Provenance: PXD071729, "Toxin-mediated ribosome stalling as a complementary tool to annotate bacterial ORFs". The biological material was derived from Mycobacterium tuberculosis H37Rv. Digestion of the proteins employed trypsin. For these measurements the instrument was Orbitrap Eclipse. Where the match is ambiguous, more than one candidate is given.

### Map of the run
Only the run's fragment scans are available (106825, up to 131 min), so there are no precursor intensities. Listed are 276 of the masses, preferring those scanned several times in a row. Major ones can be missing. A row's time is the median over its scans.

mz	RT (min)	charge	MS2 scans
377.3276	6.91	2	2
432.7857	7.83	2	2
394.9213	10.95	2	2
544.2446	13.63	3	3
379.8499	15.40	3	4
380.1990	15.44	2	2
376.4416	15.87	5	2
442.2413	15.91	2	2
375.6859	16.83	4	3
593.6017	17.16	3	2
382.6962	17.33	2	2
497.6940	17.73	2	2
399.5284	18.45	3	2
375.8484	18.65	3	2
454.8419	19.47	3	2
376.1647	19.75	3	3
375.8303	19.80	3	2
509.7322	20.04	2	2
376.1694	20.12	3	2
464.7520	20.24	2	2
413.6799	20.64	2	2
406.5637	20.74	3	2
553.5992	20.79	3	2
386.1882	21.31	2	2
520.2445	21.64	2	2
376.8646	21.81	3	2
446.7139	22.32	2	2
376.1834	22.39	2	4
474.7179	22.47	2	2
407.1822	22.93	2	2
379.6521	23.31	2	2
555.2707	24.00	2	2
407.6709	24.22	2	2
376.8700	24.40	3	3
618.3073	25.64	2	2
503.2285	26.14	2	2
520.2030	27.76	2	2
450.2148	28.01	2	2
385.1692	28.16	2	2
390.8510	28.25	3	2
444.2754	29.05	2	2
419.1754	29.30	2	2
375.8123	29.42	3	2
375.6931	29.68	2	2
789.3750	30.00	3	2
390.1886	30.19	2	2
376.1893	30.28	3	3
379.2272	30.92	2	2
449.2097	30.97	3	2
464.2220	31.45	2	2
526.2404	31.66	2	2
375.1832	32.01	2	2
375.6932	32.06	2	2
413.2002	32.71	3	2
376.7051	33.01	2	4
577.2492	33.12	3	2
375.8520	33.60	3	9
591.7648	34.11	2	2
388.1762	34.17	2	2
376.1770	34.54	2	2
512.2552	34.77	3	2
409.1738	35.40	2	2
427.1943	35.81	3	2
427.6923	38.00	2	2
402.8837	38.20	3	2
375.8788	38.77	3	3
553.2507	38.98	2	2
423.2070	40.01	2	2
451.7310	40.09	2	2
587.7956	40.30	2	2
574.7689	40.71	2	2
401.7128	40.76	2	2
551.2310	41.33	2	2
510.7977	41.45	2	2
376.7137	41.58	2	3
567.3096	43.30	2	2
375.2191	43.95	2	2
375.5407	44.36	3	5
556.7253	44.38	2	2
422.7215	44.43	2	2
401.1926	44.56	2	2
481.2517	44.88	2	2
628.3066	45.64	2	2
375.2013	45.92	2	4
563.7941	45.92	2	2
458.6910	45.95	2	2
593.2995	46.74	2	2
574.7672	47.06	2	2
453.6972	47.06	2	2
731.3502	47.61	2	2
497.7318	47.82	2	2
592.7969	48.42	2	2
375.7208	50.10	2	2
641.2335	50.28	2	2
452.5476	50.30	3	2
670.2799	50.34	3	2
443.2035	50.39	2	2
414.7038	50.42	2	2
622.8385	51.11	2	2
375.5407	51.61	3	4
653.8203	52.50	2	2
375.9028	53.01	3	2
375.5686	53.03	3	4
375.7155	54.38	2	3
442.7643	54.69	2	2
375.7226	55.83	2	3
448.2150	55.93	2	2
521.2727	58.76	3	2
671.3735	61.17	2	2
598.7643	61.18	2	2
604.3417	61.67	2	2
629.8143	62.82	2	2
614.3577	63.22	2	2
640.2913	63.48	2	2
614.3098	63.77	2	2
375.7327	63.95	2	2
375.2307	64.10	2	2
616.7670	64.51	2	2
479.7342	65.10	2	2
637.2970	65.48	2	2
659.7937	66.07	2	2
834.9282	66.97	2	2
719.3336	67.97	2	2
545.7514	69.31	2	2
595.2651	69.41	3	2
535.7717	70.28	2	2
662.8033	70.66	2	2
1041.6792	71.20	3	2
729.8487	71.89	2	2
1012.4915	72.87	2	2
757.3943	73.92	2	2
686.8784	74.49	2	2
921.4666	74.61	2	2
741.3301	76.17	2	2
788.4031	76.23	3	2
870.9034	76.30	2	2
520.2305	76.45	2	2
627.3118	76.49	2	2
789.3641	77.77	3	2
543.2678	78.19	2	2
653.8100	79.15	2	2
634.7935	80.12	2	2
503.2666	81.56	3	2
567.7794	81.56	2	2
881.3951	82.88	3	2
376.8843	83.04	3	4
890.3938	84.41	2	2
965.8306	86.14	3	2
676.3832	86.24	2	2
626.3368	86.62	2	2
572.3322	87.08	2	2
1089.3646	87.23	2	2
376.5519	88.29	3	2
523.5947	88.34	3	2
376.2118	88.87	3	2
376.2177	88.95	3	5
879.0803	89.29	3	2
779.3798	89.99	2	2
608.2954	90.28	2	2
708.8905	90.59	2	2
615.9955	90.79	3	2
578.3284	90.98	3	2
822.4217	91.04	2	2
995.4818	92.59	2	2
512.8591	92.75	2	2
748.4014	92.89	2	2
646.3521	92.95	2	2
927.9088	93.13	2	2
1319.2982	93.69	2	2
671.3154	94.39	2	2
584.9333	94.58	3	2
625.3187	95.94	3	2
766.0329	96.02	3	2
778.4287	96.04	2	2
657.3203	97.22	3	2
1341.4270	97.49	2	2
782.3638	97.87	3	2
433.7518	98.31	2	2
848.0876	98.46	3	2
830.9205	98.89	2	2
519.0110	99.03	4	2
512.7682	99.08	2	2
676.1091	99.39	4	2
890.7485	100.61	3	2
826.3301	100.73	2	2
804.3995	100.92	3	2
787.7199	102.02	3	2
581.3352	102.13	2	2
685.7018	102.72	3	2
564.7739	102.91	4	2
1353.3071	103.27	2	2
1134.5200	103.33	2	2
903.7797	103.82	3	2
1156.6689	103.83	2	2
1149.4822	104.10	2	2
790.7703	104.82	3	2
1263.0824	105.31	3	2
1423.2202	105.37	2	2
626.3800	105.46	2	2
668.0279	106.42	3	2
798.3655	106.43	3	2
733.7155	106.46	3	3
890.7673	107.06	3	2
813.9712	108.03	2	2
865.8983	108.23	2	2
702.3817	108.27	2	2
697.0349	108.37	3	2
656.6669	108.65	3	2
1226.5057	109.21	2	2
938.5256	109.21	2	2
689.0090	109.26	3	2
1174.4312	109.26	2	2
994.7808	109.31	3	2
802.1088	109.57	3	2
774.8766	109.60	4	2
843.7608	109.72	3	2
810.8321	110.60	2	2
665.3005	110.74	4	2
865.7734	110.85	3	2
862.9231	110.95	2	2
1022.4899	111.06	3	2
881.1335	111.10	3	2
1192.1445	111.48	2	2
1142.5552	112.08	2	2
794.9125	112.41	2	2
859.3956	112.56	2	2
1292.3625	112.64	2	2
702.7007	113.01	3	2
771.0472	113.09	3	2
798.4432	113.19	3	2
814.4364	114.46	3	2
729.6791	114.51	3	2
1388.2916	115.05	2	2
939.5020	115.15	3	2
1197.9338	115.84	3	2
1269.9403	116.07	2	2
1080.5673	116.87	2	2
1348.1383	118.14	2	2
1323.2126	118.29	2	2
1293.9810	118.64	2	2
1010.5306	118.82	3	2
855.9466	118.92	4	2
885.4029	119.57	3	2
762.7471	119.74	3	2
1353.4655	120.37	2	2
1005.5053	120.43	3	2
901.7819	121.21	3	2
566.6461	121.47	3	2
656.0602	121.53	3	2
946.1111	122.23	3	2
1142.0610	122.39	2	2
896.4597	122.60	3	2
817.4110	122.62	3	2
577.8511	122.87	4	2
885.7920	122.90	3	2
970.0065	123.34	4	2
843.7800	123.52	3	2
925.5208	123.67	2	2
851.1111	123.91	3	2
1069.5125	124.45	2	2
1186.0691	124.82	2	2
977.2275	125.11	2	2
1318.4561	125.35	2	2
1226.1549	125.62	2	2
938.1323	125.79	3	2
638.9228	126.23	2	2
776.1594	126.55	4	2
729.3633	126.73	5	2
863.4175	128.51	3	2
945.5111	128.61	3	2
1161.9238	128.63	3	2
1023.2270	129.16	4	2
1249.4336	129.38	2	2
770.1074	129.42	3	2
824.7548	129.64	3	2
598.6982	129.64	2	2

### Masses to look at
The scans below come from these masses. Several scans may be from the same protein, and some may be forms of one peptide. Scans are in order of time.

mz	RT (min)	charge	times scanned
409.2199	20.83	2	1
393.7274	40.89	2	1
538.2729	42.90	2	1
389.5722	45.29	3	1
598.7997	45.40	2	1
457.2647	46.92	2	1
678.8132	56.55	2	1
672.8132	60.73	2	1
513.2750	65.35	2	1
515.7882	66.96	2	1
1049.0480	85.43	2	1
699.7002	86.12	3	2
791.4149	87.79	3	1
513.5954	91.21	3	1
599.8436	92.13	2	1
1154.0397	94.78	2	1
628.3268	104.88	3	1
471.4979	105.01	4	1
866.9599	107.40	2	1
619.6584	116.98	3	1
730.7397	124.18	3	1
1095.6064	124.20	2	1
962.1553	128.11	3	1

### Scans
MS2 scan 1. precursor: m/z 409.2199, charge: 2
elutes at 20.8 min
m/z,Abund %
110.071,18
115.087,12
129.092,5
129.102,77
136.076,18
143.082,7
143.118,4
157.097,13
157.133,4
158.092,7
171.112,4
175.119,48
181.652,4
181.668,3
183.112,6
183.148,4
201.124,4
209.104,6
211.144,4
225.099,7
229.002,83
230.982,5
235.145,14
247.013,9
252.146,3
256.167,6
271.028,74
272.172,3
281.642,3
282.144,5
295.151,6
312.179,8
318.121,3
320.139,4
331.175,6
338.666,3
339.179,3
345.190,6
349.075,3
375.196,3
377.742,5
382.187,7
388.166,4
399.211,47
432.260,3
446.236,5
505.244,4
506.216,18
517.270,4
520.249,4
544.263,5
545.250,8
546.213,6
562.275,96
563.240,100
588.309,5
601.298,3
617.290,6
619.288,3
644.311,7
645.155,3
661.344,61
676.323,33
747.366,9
Identified fragments: y4 = 562.275, a2 = 129.102, y5 = 661.344, y1 = 175.119, y3 = 399.211, imm(Y) = 136.076, imm(H) = 110.071, b2 = 157.097, y4-NH3 = 545.250, y2 = 312.179, y1-NH3 = 158.092, internal SH = 225.099, y3-NH3 = 382.187, y5-NH3 = 644.311, y5++ = 331.175, y2-NH3 = 295.151, b3 = 256.167, y4-H2O = 544.263, y4++ = 281.642
Peptide call: GVVYSHR (99%)
Protein: Long-chain-fatty-acid--CoA ligase FadD13 (fadD14, O53406)

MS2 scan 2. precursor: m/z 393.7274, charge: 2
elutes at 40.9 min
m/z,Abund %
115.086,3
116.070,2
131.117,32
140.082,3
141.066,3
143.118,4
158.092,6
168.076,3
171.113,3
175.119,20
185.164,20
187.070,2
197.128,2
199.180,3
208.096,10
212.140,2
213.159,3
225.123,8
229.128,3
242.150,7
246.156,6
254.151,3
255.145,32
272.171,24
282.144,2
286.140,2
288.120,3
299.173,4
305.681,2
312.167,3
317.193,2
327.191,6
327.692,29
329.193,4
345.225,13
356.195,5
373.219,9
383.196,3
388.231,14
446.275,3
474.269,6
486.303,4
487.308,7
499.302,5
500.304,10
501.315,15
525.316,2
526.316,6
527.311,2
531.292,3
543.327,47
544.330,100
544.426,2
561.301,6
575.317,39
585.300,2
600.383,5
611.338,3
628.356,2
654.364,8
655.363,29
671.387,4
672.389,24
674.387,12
Identified fragments: y1 = 175.119, y5 = 501.315, y4 = 388.231, y1-NH3 = 158.092, y2 = 246.156, y6 = 600.383, y2-NH3 = 229.128, y3 = 317.193, b3 = 286.140, b2 = 187.070
Peptide call: ADVLAAAR (90%)
Protein: Dihydrolipoyllysine-residue acyltransferase component of branched-chain alpha-ketoacid dehydrogenase complex (bkdC, O06159)
Looks chimeric with: LQGLTPR/2 at m/z 392.74, with b2 = 242.150, y2 = 272.171, b3 = 299.173, y3 = 373.219, y4 = 486.303, y5 = 543.327, y6 = 671.387

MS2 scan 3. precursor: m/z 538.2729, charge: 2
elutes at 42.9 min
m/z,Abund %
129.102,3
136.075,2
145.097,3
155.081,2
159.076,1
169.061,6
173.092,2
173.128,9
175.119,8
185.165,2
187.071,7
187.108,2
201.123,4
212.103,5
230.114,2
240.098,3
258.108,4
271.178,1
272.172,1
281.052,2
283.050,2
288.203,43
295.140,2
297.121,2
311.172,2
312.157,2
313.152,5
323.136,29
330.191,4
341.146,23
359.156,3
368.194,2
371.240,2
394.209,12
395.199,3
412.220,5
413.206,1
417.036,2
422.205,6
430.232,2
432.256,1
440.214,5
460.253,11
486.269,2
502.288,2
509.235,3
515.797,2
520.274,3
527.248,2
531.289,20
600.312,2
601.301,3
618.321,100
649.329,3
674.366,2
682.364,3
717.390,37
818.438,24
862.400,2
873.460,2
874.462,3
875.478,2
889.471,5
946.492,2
Identified fragments: y6 = 618.321, y2 = 288.203, y7 = 717.390, y8 = 818.438, b4-H2O = 341.146, y5 = 531.289, y4 = 460.253, internal TV-CO = 173.128, y1 = 175.119, b2 = 187.071, b2-H2O = 169.061, b5-H2O = 440.214, y9 = 889.471, b3 = 258.108, internal TV = 201.123, b3-H2O = 240.098, internal AT-CO = 145.097, b4 = 359.156, y6-NH3 = 601.301, internal AT = 173.092, y10 = 946.492, internal VS = 187.108, y6-H2O = 600.312, b6-H2O = 527.248, a3 = 230.114, internal AT-H2O = 155.081, y2-NH3 = 271.178, a2 = 159.076
Peptide call: EGATVSAGDLR (99%)
Protein: Long-chain-fatty-acid--CoA ligase FadD13 (fadD14, O53406)

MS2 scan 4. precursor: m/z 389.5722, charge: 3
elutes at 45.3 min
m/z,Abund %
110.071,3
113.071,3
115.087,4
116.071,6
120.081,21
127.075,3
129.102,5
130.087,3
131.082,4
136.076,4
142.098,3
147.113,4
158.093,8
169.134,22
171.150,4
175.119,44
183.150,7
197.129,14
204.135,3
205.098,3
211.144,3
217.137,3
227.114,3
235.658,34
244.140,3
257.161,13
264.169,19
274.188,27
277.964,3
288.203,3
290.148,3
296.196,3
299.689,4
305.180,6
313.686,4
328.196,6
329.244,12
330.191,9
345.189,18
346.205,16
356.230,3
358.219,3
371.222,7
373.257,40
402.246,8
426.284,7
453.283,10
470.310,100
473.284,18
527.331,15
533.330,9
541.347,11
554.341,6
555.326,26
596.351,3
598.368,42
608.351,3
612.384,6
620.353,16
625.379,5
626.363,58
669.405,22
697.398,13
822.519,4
Identified fragments: y4 = 470.310, b6 = 626.363, y1 = 175.119, a6 = 598.368, y3 = 373.257, y4++ = 235.658, y2 = 274.188, b5 = 555.326, internal PV-CO = 169.134, a7 = 669.405, b3 = 345.189, a5 = 527.331, internal PV = 197.129, b7 = 697.398, y2-NH3 = 257.161, y5 = 541.347, y4-NH3 = 453.283, y10++ = 533.330, y1-NH3 = 158.093, internal PL-CO = 183.150, y6 = 612.384, y8 = 822.519, b6++ = 313.686, y3-NH3 = 356.230, internal PVV = 296.196, b6-H2O = 608.351, internal PL = 211.144, internal SR = 244.140
Peptide call: TSRPLAAPVVR (99%)
Protein: Dihydrolipoyllysine-residue acyltransferase component of branched-chain alpha-ketoacid dehydrogenase complex (bkdC, O06159)

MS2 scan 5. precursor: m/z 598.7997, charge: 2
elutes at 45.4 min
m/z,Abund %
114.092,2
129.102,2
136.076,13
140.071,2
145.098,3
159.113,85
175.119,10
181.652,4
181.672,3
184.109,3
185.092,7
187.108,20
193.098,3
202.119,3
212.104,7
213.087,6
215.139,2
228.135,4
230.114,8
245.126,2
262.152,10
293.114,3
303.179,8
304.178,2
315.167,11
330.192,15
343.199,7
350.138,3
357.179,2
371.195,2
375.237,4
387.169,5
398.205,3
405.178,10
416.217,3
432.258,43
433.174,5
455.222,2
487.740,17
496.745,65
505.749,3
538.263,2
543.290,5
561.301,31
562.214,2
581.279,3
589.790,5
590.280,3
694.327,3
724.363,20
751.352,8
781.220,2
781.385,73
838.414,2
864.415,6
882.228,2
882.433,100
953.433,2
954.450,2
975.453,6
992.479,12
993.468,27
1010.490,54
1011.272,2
Identified fragments: y8 = 882.433, a2 = 159.113, y7 = 781.385, y9-H2O++ = 496.745, y9 = 1010.490, y4 = 432.258, y5 = 561.301, y9-NH3 = 993.468, b2 = 187.108, y6 = 724.363, imm(Y) = 136.076, y9-H2O = 992.479, b3 = 315.167, y1 = 175.119, y2 = 262.152, internal QT = 230.114, internal QT-H2O = 212.104, y8-H2O = 864.415, p-H2O++ = 589.790, y5-H2O = 543.290, internal VQ = 228.135, y3 = 375.237, internal QT-CO = 202.119, b4 = 416.217, y9++ = 505.749, internal YE = 293.114, internal GYE = 350.138, b4-H2O = 398.205, y2-NH3 = 245.126, b5-H2O = 455.222
Peptide call: SVQTGYEGLSR (99%)
Protein: Putative oxidoreductase Rv1856c (Rv1856c, P9WGQ1)

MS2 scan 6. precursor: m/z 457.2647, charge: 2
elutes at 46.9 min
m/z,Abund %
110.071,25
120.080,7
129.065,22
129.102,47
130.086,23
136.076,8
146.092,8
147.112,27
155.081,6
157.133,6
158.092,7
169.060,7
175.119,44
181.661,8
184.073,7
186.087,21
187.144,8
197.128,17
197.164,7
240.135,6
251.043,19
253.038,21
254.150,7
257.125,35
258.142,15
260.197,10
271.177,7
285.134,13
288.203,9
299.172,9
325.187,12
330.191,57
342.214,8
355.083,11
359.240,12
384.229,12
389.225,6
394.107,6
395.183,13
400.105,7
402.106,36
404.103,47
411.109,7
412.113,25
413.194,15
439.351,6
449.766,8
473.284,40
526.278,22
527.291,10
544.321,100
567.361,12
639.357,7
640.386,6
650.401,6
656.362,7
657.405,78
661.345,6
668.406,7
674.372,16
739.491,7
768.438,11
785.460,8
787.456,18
Identified fragments: y5 = 544.321, y6 = 657.405, y1 = 175.119, y4 = 473.284, b3 = 257.125, b2 = 129.065, y3 = 359.240, y7-NH3 = 768.438, y5-NH3 = 527.291, y2 = 288.203, internal GQL = 299.172, y3-NH3 = 342.214, y7 = 785.460, y2-NH3 = 271.177, y1-NH3 = 158.092
Peptide call: AGQLANALR (99%)
Protein: Long-chain-fatty-acid--CoA ligase FadD13 (fadD14, O53406)

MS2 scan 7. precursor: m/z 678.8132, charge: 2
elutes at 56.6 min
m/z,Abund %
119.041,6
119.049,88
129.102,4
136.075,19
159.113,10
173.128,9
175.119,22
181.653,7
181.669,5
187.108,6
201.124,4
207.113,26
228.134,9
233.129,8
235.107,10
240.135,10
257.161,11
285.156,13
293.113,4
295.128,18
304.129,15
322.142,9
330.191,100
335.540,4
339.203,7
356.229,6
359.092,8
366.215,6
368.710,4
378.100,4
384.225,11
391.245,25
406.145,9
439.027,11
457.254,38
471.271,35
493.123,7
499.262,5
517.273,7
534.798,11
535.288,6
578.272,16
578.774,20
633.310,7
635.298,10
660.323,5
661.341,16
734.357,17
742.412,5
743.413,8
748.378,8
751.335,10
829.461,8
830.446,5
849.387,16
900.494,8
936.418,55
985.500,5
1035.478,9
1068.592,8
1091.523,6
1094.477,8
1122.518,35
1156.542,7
Identified fragments: y8 = 936.418, y10 = 1122.518, a2 = 207.113, y1 = 175.119, imm(Y) = 136.075, y6 = 734.357, y7 = 849.387, b3-H2O = 304.129, b2 = 235.107, y9 = 1035.478, b3 = 322.142, y5 = 633.310
Peptide call: AYSVSDTANAW[Oxidation]R (70%)
Protein: Putative oxidoreductase Rv1856c (Rv1856c, P9WGQ1), if the peptide is right

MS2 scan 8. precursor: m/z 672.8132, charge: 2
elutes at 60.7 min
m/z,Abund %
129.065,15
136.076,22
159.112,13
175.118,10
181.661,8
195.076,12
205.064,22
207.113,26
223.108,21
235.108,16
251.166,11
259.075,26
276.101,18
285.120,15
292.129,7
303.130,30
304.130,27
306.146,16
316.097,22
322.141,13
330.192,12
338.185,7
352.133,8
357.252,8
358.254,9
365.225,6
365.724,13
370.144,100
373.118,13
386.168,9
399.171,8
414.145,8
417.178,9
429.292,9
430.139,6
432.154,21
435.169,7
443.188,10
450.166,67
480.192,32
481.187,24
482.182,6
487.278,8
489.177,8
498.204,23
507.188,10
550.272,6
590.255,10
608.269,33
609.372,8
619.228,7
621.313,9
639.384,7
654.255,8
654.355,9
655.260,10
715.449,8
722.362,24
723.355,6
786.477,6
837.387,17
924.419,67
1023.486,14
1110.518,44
Identified fragments: y8 = 924.419, y10 = 1110.518, b3-H2O = 304.130, a2 = 207.113, y6 = 722.362, imm(Y) = 136.076, y7 = 837.387, b2 = 235.108, y9 = 1023.486, b3 = 322.141, y1 = 175.118, y5 = 621.313, y4 = 550.272
Peptide call: AYSVSDTANAW[Trp->Kynurenin]R (85%)
Protein: Putative oxidoreductase Rv1856c (Rv1856c, P9WGQ1)

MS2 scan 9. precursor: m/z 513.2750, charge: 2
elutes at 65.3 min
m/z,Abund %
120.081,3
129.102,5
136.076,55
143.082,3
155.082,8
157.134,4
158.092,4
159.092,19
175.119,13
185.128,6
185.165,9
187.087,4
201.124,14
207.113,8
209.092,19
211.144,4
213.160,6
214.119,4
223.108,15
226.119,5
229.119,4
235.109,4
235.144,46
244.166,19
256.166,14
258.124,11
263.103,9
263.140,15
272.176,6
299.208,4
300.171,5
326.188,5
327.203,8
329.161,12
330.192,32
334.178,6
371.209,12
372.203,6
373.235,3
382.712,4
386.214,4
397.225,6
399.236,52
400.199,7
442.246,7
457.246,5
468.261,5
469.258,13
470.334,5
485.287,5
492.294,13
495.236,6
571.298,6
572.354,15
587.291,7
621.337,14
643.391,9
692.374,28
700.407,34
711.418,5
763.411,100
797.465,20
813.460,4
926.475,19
Identified fragments: y7 = 763.411, imm(Y) = 136.076, a2 = 235.144, y6 = 692.374, y8 = 926.475, b2 = 263.140, y5 = 621.337, y4 = 492.294, y1 = 175.119, b3 = 334.178, y1-NH3 = 158.092, imm(F) = 120.081
Peptide call: VYAAEAFVR (99%)
Protein: TIGR04338 family metallohydrolase (Rv0185, O07429)
Looks chimeric with: DLPGAGGLAVR/2 at m/z 513.29, with b2 = 229.119, y6 = 572.354, y7 = 643.391, y8 = 700.407, y9 = 797.465

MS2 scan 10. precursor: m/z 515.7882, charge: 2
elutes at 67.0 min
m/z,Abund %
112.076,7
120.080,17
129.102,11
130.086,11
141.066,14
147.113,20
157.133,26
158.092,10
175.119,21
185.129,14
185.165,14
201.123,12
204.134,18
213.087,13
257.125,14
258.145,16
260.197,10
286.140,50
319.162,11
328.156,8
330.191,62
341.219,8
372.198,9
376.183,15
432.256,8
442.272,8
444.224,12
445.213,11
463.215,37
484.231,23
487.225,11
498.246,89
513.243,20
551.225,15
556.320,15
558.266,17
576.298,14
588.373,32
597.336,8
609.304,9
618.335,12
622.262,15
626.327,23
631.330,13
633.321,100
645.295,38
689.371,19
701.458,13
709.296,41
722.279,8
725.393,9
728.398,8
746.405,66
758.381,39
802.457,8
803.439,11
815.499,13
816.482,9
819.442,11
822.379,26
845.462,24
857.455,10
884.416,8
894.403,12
Identified fragments: y1 = 175.119, imm(F) = 120.080, b3 = 376.183, y5 = 556.320, a2 = 201.123, y1-NH3 = 158.092, y7 = 802.457, y4 = 442.272
Peptide call: EVFVNGIPR (90%)
Protein: Oxygen sensor histidine kinase response regulator DevS/DosS (devS, P9WGK3)
Looks chimeric with: NAAQQLVLSADNM[Oxidation]R/3 at m/z 516.26, with b3 = 257.125, b5 = 513.243, y4 = 551.225, y5 = 622.262, b6 = 626.327, y6 = 709.296, b7 = 725.393, y7 = 822.379

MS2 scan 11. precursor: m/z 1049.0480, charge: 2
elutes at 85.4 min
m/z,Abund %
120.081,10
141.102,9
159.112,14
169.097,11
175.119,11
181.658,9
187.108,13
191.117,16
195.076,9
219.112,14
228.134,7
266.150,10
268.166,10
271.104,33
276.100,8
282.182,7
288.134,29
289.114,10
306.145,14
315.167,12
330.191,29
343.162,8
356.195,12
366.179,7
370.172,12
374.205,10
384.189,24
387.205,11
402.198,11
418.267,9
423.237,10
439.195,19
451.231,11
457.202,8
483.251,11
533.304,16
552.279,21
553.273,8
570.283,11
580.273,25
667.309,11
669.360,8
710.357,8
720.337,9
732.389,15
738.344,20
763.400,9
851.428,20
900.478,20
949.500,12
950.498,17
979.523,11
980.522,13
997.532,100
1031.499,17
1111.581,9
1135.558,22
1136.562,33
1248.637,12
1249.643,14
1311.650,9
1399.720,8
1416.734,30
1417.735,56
Identified fragments: y11 = 997.532, b4-H2O = 271.104, b5-H2O = 384.189, y10 = 900.478, y8 = 732.389, y11-H2O iso1 = 980.522, internal GGSI = 315.167, b5 = 402.198, y11-H2O = 979.523, b6-H2O = 483.251, internal PPAGGA = 451.231, b7-H2O = 570.283, b4 = 289.114, internal PPA = 266.150, a5 = 374.205, y4 = 418.267, y12 = 1111.581, y14 = 1311.650, b8-H2O = 669.360
Peptide call: SGGSIVSVVAENPPAGGAESAIK (90%)
Protein: Putative oxidoreductase Rv1856c (Rv1856c, P9WGQ1)
Looks chimeric with: AFSVQM[Oxidation]PALGESVTEGTVTR/2 at m/z 1048.52, with y1 = 175.119, b2 = 219.112, b3 = 306.145, y5 = 533.304, y9 = 949.500, y11 = 1135.558, y12 = 1248.637, y14 = 1416.734

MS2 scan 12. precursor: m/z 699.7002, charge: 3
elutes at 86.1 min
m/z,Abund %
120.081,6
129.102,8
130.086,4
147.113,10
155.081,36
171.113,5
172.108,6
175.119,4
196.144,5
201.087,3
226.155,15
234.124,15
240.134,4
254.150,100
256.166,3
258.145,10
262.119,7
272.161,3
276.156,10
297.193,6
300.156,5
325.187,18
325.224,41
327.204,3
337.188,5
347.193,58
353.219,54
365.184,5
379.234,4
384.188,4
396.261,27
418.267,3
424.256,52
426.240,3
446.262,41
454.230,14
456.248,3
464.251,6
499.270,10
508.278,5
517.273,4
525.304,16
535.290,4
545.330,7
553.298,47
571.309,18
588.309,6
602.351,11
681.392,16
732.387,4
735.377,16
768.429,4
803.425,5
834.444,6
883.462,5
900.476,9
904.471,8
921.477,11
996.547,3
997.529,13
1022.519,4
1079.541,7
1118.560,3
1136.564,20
The same neutral mass as scan 11, in a different charge state. Recurring here: scan 11's y4, y8, y10 and y11.
Identified fragments: y11 = 997.529, y1 = 147.113, y11++ = 499.270, y10 = 900.476, y1-H2O = 129.102, y10-NH3 = 883.462, y9 = 803.425, y8 = 732.387, b9-H2O = 768.429, b5-H2O = 384.188, y1-NH3 = 130.086, y4 = 418.267
Peptide call: SGGSIVSVVAENPPAGGAESAIK (90%)
Protein: Putative oxidoreductase Rv1856c (Rv1856c, P9WGQ1)

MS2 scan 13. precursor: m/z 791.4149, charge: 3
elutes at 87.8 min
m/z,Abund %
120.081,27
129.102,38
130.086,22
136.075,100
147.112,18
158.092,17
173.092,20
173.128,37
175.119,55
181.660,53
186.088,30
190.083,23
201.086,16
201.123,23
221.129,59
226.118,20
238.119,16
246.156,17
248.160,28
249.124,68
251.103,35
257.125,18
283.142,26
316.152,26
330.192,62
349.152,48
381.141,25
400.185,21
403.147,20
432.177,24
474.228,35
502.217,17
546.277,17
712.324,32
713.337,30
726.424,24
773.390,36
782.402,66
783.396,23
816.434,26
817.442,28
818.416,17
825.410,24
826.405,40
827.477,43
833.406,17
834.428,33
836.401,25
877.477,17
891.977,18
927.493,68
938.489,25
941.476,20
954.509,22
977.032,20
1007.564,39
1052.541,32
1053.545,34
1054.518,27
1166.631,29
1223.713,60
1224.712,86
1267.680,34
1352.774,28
Identified fragments: no assignments
Peptide call: unidentified

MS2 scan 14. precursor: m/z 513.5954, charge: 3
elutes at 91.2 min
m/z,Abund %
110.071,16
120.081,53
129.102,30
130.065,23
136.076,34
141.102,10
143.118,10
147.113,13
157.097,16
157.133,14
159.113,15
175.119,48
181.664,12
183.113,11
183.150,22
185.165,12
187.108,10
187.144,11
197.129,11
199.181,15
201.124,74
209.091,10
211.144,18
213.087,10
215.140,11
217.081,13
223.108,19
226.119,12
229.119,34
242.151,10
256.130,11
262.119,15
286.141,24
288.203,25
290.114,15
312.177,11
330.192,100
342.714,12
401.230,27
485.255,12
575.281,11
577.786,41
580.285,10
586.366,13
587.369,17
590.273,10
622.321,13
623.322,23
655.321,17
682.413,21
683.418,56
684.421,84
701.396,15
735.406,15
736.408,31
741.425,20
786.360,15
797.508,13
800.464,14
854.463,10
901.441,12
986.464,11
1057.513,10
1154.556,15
Identified fragments: y1 = 175.119, y10++ = 577.786, a2 = 129.102, b3 = 286.141, y5 = 655.321, b2 = 157.097, imm(H) = 110.071, b8-H2O = 735.406, y10 = 1154.556, y6 = 786.360, b7-H2O = 622.321, internal PAS = 256.130, y8 = 986.464, y9 = 1057.513
Peptide call: VGEVPASLMHEVDR (99%)
Protein: Endoribonuclease MazF6 (mazF6, P9WII3)

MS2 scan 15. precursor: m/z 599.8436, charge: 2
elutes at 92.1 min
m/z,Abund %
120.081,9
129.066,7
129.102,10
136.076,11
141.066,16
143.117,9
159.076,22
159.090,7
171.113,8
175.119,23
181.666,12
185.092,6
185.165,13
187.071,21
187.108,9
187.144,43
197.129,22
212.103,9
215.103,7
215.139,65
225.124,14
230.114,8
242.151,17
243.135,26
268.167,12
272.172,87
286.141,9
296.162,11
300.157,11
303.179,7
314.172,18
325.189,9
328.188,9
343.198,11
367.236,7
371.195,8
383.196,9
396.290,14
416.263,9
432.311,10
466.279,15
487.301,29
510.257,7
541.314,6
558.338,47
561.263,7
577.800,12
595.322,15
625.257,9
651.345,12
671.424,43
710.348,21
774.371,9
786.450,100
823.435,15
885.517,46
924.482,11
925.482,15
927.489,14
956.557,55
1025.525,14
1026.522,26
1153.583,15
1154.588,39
Identified fragments: y7 = 786.450, a2 = 215.139, y9 = 956.557, y5 = 558.338, y8 = 885.517, y6 = 671.424, y4 = 487.301, b2 = 243.135, y1 = 175.119, b3 = 314.172, internal LQ = 242.151, b2-H2O = 225.124, b3-H2O = 296.162, internal VDL = 328.188, internal AVD = 286.141, internal VD-CO = 187.108, internal AV-CO = 143.117, y3 = 416.263, internal DLAA = 371.195, internal AV = 171.113, y2 = 303.179, internal VD = 215.103, b5-H2O = 510.257, y5-NH3 = 541.314
Peptide call: ELAVDLAALQR (99%)
Protein: Dihydrolipoyllysine-residue acyltransferase component of branched-chain alpha-ketoacid dehydrogenase complex (bkdC, O06159)
Looks chimeric with: GELQTIGATTLDEYRK/3 at m/z 598.98, with b2 = 187.071, b3 = 300.157, y3 = 466.279, y4 = 595.322, y5 = 710.348, y6 = 823.435, y7 = 924.482, y8 = 1025.525, y10 = 1153.583

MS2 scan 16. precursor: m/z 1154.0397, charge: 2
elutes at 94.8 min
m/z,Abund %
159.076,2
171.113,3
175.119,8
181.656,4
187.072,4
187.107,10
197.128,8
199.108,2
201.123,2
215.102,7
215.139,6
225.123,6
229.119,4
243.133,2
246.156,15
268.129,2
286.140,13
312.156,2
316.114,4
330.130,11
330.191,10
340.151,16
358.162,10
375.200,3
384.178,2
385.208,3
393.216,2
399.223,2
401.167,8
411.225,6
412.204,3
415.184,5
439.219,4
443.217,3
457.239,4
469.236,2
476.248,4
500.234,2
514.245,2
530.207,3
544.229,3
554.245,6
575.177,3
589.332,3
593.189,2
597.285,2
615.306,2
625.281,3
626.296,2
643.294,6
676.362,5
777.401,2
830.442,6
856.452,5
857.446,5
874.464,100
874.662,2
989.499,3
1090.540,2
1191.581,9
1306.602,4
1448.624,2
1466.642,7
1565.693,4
Identified fragments: y8 = 874.464, b3-H2O = 340.151, y2 = 246.156, internal VDA = 286.140, internal DVD = 330.130, internal DV-CO = 187.107, b3 = 358.162, y11 = 1191.581, internal DVDA = 401.167, y1 = 175.119, internal DV = 215.102, y13 = 1466.642, b6 = 643.294, a2 = 215.139, b5-H2O = 554.245, b2-H2O = 225.123, y8-NH3 = 857.446, y8-H2O = 856.452, y6 = 676.362, internal TTDP = 415.184, y12 = 1306.602, y14 = 1565.693, internal LD = 229.119, y4 = 476.248, b4-H2O = 439.219, internal DA = 187.072, internal VDAV = 385.208, b6-H2O = 625.281, y9 = 989.499, y3 = 375.200, internal AV = 171.113, y5 = 589.332, internal LDVD = 443.217, internal SL = 201.123, internal DA-CO = 159.076, y10 = 1090.540, internal PTSL = 399.223, b2 = 243.133, y13-H2O = 1448.624, internal PT = 199.108, y7 = 777.401
Peptide call: ELDVDAVVC[Carbamidomethyl]DTTDPTSLTEAR (99%)
Protein: Putative oxidoreductase Rv1856c (Rv1856c, P9WGQ1)

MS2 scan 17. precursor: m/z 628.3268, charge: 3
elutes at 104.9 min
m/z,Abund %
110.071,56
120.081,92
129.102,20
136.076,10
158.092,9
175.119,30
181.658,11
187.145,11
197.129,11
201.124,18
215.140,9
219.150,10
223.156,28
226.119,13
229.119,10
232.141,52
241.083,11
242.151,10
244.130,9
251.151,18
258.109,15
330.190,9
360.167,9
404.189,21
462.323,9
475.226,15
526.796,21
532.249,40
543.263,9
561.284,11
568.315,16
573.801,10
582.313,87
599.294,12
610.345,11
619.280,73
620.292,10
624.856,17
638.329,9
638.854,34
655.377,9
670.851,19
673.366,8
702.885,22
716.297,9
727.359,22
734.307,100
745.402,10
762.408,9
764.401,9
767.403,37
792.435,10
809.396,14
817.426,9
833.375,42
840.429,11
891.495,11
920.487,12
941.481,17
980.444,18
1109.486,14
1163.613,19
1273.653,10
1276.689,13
Identified fragments: imm(F) = 120.081, imm(H) = 110.071, a2 = 223.156, b2 = 251.151, b6 = 638.329, b15++ = 762.408, y3 = 360.167
Peptide call: HITGQTLHVSHGALAHFG (60%); alternatively AENQTLATITLQNYFR (20%)
The evidence is split between these peptides.
Protein: Putative oxidoreductase Rv1856c (Rv1856c, P9WGQ1), if the peptide is right

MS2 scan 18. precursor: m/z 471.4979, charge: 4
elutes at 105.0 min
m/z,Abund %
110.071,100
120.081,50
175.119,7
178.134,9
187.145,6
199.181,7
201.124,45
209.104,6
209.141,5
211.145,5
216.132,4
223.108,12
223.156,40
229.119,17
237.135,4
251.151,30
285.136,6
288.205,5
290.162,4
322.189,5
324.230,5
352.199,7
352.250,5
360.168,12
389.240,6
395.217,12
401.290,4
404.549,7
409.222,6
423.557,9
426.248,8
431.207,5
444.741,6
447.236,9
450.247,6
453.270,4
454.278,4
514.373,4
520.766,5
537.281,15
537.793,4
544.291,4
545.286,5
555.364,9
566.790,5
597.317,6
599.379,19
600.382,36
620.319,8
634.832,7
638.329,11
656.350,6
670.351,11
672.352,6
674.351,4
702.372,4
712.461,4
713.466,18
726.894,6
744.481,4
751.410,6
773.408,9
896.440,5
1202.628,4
Identified fragments: imm(H) = 110.071, imm(F) = 120.081, a2 = 223.156, b2 = 251.151, b5 = 537.281, y2 = 223.108, y3 = 360.168, b6 = 638.329, b13++ = 670.351, b12+++ = 423.557, b13+++ = 447.236, b6-H2O = 620.319, b11+++ = 404.549, b12++ = 634.832, b3 = 352.199, b8++ = 444.741, b14++ = 726.894, b7 = 751.410, y7 = 672.352, internal HF = 285.136, b4 = 409.222, b11-H2O++ = 597.317, internal AH = 209.104, y11++ = 566.790, internal HV-CO = 209.141, internal LAH = 322.189, y4 = 431.207, y9 = 896.440, internal HV = 237.135, y5 = 544.291, b10++ = 537.793
Peptide call: HITGQTLHVSHGALAHFG (99%)
Protein: Putative oxidoreductase Rv1856c (Rv1856c, P9WGQ1)

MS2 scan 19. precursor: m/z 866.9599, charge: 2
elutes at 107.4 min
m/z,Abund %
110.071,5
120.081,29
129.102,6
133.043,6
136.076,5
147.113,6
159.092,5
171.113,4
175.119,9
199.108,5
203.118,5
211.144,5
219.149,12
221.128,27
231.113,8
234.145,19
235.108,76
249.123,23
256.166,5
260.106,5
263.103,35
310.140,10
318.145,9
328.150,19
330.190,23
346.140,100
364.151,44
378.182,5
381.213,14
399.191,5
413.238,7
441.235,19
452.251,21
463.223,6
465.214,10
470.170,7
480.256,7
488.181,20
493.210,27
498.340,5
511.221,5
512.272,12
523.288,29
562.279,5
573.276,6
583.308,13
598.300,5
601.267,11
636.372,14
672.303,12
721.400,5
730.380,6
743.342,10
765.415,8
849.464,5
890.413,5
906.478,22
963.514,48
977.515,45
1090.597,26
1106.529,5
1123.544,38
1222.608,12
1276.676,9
Identified fragments: y10 = 977.515, imm(F) = 120.081, y11 = 1090.597, y9 = 906.478, y12 = 1276.676, y1 = 175.119, y4 = 480.256, y14-H2O++ = 730.380, imm(W) = 159.092, y7 = 721.400, b3 = 256.166, y8 = 849.464
Peptide call: AALSNWIAGQAAVFGTR (99%)
Protein: Putative oxidoreductase Rv1856c (Rv1856c, P9WGQ1)
Looks chimeric with: DFTFVC[Carbamidomethyl]PTEIAAFSK/2 at m/z 866.92, with y1 = 147.113, y2 = 234.145, b2 = 263.103, b3 = 364.151, y3 = 381.213, y4 = 452.251, b4 = 511.221, y5 = 523.288, y6 = 636.372, y7 = 765.415, y9 = 963.514, y10 = 1123.544, y11 = 1222.608

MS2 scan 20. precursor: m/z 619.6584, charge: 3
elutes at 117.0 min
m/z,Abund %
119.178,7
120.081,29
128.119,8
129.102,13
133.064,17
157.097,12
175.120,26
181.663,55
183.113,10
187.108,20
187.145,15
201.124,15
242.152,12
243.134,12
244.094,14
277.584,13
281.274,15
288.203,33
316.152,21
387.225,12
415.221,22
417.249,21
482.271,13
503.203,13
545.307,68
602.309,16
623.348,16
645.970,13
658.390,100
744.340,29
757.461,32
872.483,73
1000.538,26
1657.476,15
Identified fragments: y5 = 658.390, y7 = 872.483, y4 = 545.307, y2 = 288.203, y6 = 757.461, b7 = 744.340, y1 = 175.120, y8 = 1000.538, b4 = 415.221, y3 = 417.249, b3 = 316.152, b2 = 201.124, internal QD = 244.094, a4 = 387.225, internal LQ = 242.152, internal EI = 243.134, b2-H2O = 183.113
Peptide call: LSDVVDDLQDVIQEIR (99%)
Protein: Oxygen sensor histidine kinase response regulator DevS/DosS (devS, P9WGK3)

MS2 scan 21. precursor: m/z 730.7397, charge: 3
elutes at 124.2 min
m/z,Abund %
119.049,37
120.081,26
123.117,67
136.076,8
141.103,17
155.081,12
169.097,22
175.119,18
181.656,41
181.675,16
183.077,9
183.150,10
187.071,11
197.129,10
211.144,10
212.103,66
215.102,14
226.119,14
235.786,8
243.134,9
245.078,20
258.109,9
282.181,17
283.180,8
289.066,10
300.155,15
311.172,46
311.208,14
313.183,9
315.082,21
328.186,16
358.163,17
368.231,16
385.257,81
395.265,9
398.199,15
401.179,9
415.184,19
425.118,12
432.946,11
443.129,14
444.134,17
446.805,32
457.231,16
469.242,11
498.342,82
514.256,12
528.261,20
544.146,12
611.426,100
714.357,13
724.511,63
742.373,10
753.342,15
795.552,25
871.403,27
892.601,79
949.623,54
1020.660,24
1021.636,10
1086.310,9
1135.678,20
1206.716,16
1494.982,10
Identified fragments: y5 = 611.426, y4 = 498.342, y3 = 385.257, y8 = 892.601, y6 = 724.511, y9 = 949.623, y8++ = 446.805, b8 = 871.403, y7 = 795.552, y10 = 1020.660, internal PA = 169.097, internal DE = 245.078, y11 = 1135.678, internal DLEG = 415.184, y1 = 175.119, internal PA-CO = 141.103, internal DLE = 358.163, internal PAL = 282.181, b4 = 457.231, y3-NH3 = 368.231, y12 = 1206.716, b3 = 328.186, internal LEG = 300.155, internal AGP = 226.119, b2 = 215.102, b5 = 514.256, internal GP = 155.081, internal EG = 187.071, b7 = 742.373, internal LP-CO = 183.150, internal LP = 211.144, internal LE = 243.134, internal PALL = 395.265, internal ADA = 258.109
Peptide call: VDLEGLDELADAGPALLLPLR (99%)
Protein: Oxygen sensor histidine kinase response regulator DevS/DosS (devS, P9WGK3)

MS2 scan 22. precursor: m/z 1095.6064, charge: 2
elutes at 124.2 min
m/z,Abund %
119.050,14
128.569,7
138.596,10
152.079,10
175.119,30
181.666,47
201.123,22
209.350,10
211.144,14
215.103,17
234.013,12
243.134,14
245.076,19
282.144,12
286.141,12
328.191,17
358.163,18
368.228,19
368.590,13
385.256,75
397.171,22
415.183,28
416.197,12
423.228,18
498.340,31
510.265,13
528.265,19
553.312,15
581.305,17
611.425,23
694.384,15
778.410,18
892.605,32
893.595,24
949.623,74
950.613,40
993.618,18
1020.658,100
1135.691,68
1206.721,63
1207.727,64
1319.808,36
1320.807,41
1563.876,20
Same neutral mass as scan 21, at another charge and at about the same time. Recurring here: that scan's y3, y4, y5, y8, y9, y10, y11 and y12.
Identified fragments: y10 = 1020.658, y3 = 385.256, y9 = 949.623, y11 = 1135.691, y12 iso1 = 1207.727, y12 = 1206.721, y13 iso1 = 1320.807, y13 = 1319.808, y8 = 892.605, y4 = 498.340, y1 = 175.119, internal DLEG = 415.183, y5 = 611.425, y15 = 1563.876, internal DE = 245.076, y3-NH3 = 368.228, internal DLE = 358.163, b2 = 215.103, b3 = 328.191, internal LE = 243.134, internal LP = 211.144, internal GLD = 286.141
Peptide call: VDLEGLDELADAGPALLLPLR (99%)
Protein: Oxygen sensor histidine kinase response regulator DevS/DosS (devS, P9WGK3)

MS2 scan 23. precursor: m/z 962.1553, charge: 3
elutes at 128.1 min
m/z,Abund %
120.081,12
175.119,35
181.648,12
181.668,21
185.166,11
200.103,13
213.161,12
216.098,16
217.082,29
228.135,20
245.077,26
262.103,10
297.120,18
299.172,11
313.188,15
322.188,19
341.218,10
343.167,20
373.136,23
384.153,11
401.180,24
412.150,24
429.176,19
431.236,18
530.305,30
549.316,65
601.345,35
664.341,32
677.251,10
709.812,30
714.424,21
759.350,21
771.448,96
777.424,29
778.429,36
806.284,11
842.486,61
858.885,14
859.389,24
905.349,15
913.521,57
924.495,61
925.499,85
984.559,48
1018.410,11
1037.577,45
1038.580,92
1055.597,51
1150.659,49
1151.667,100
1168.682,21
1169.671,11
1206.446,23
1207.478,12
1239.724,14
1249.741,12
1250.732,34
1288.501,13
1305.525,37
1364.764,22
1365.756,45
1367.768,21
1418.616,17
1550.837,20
Identified fragments: y8 = 771.448, y12-NH3 = 1038.580, y9 = 842.486, y10 = 913.521, y12 = 1055.597, y11 = 984.559, b12 = 1305.525, y6 = 601.345, y1 = 175.119, y5 = 530.305, b4 = 401.180, b11 = 1206.446, y13 = 1168.682, y7 = 714.424, y15 = 1367.768, internal VQ = 228.135, y4 = 431.236, b13 = 1418.616, b2 = 216.098, internal QAL = 313.188, y14 = 1239.724, b12-NH3 = 1288.501, internal QA = 200.103, internal VL = 213.161, imm(F) = 120.081, internal VL-CO = 185.166, b4-NH3 = 384.153, internal VQA = 299.172, internal LVQ = 341.218
Peptide call: TNGQPFSDDDEVLVQALAAAAGIAVANAR (99%)
Protein: Oxygen sensor histidine kinase response regulator DevS/DosS (devS, P9WGK3)
Looks chimeric with: DEQGQDVLLFIDNIFR/2 at m/z 961.49, with b2 = 245.077, y2 = 322.188, b3 = 373.136, y4 = 549.316, y5 = 664.341, y6 = 777.424, y7 = 924.495, y8 = 1037.577, y9 = 1150.659, y11 = 1364.764

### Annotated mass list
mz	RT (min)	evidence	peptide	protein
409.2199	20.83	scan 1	GVVYSHR	fadD14
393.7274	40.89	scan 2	ADVLAAAR	bkdC
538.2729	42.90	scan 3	EGATVSAGDLR	fadD14
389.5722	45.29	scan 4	TSRPLAAPVVR	bkdC
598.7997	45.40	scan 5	SVQTGYEGLSR	Rv1856c
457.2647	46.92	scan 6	AGQLANALR	fadD14
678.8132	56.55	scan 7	AYSVSDTANAW[Oxidation]R (uncertain)	Rv1856c, if the peptide is right
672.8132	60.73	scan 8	AYSVSDTANAW[Trp->Kynurenin]R	Rv1856c
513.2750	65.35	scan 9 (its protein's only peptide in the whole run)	VYAAEAFVR	TIGR04338 family metallohydrolase (O07429) (rests on one peptide)
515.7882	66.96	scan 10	EVFVNGIPR	devS
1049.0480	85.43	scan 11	SGGSIVSVVAENPPAGGAESAIK	Rv1856c
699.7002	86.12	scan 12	SGGSIVSVVAENPPAGGAESAIK	Rv1856c
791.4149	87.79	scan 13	no label	-
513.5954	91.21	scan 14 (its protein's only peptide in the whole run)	VGEVPASLMHEVDR	mazF6 (rests on one peptide)
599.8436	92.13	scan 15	ELAVDLAALQR	bkdC
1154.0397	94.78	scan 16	ELDVDAVVC[Carbamidomethyl]DTTDPTSLTEAR	Rv1856c
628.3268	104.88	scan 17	HITGQTLHVSHGALAHFG (uncertain)	Rv1856c, if the peptide is right
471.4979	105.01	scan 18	HITGQTLHVSHGALAHFG	Rv1856c
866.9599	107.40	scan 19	AALSNWIAGQAAVFGTR	Rv1856c
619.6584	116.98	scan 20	LSDVVDDLQDVIQEIR	devS
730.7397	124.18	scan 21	VDLEGLDELADAGPALLLPLR	devS
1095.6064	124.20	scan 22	VDLEGLDELADAGPALLLPLR	devS
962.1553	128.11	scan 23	TNGQPFSDDDEVLVQALAAAAGIAVANAR	devS

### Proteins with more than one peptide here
- Scans 1, 3 and 6: 3 peptides of Long-chain-fatty-acid--CoA ligase FadD13 (fadD14, O53406). These scans cover residues 48-56, 194-200 and 482-492 of its 543 residues.
- Scans 2, 4 and 15: 3 peptides of Dihydrolipoyllysine-residue acyltransferase component of branched-chain alpha-ketoacid dehydrogenase complex (bkdC, O06159). These scans cover residues 115-125, 130-140 and 151-158 of its 393 residues.
- Scans 5, 8, 11, 12, 16, 18 and 19: 6 peptides of Putative oxidoreductase Rv1856c (Rv1856c, P9WGQ1). These scans cover residues 43-63, 88-99, 122-161, 173-183 and 206-223 of its 223 residues. Scans 7 and 17 may belong here too.
- Scans 10, 20, 21, 22 and 23: 4 peptides of Oxygen sensor histidine kinase response regulator DevS/DosS (devS, P9WGK3). These scans cover residues 176-204, 297-305, 310-330 and 425-440 of its 578 residues.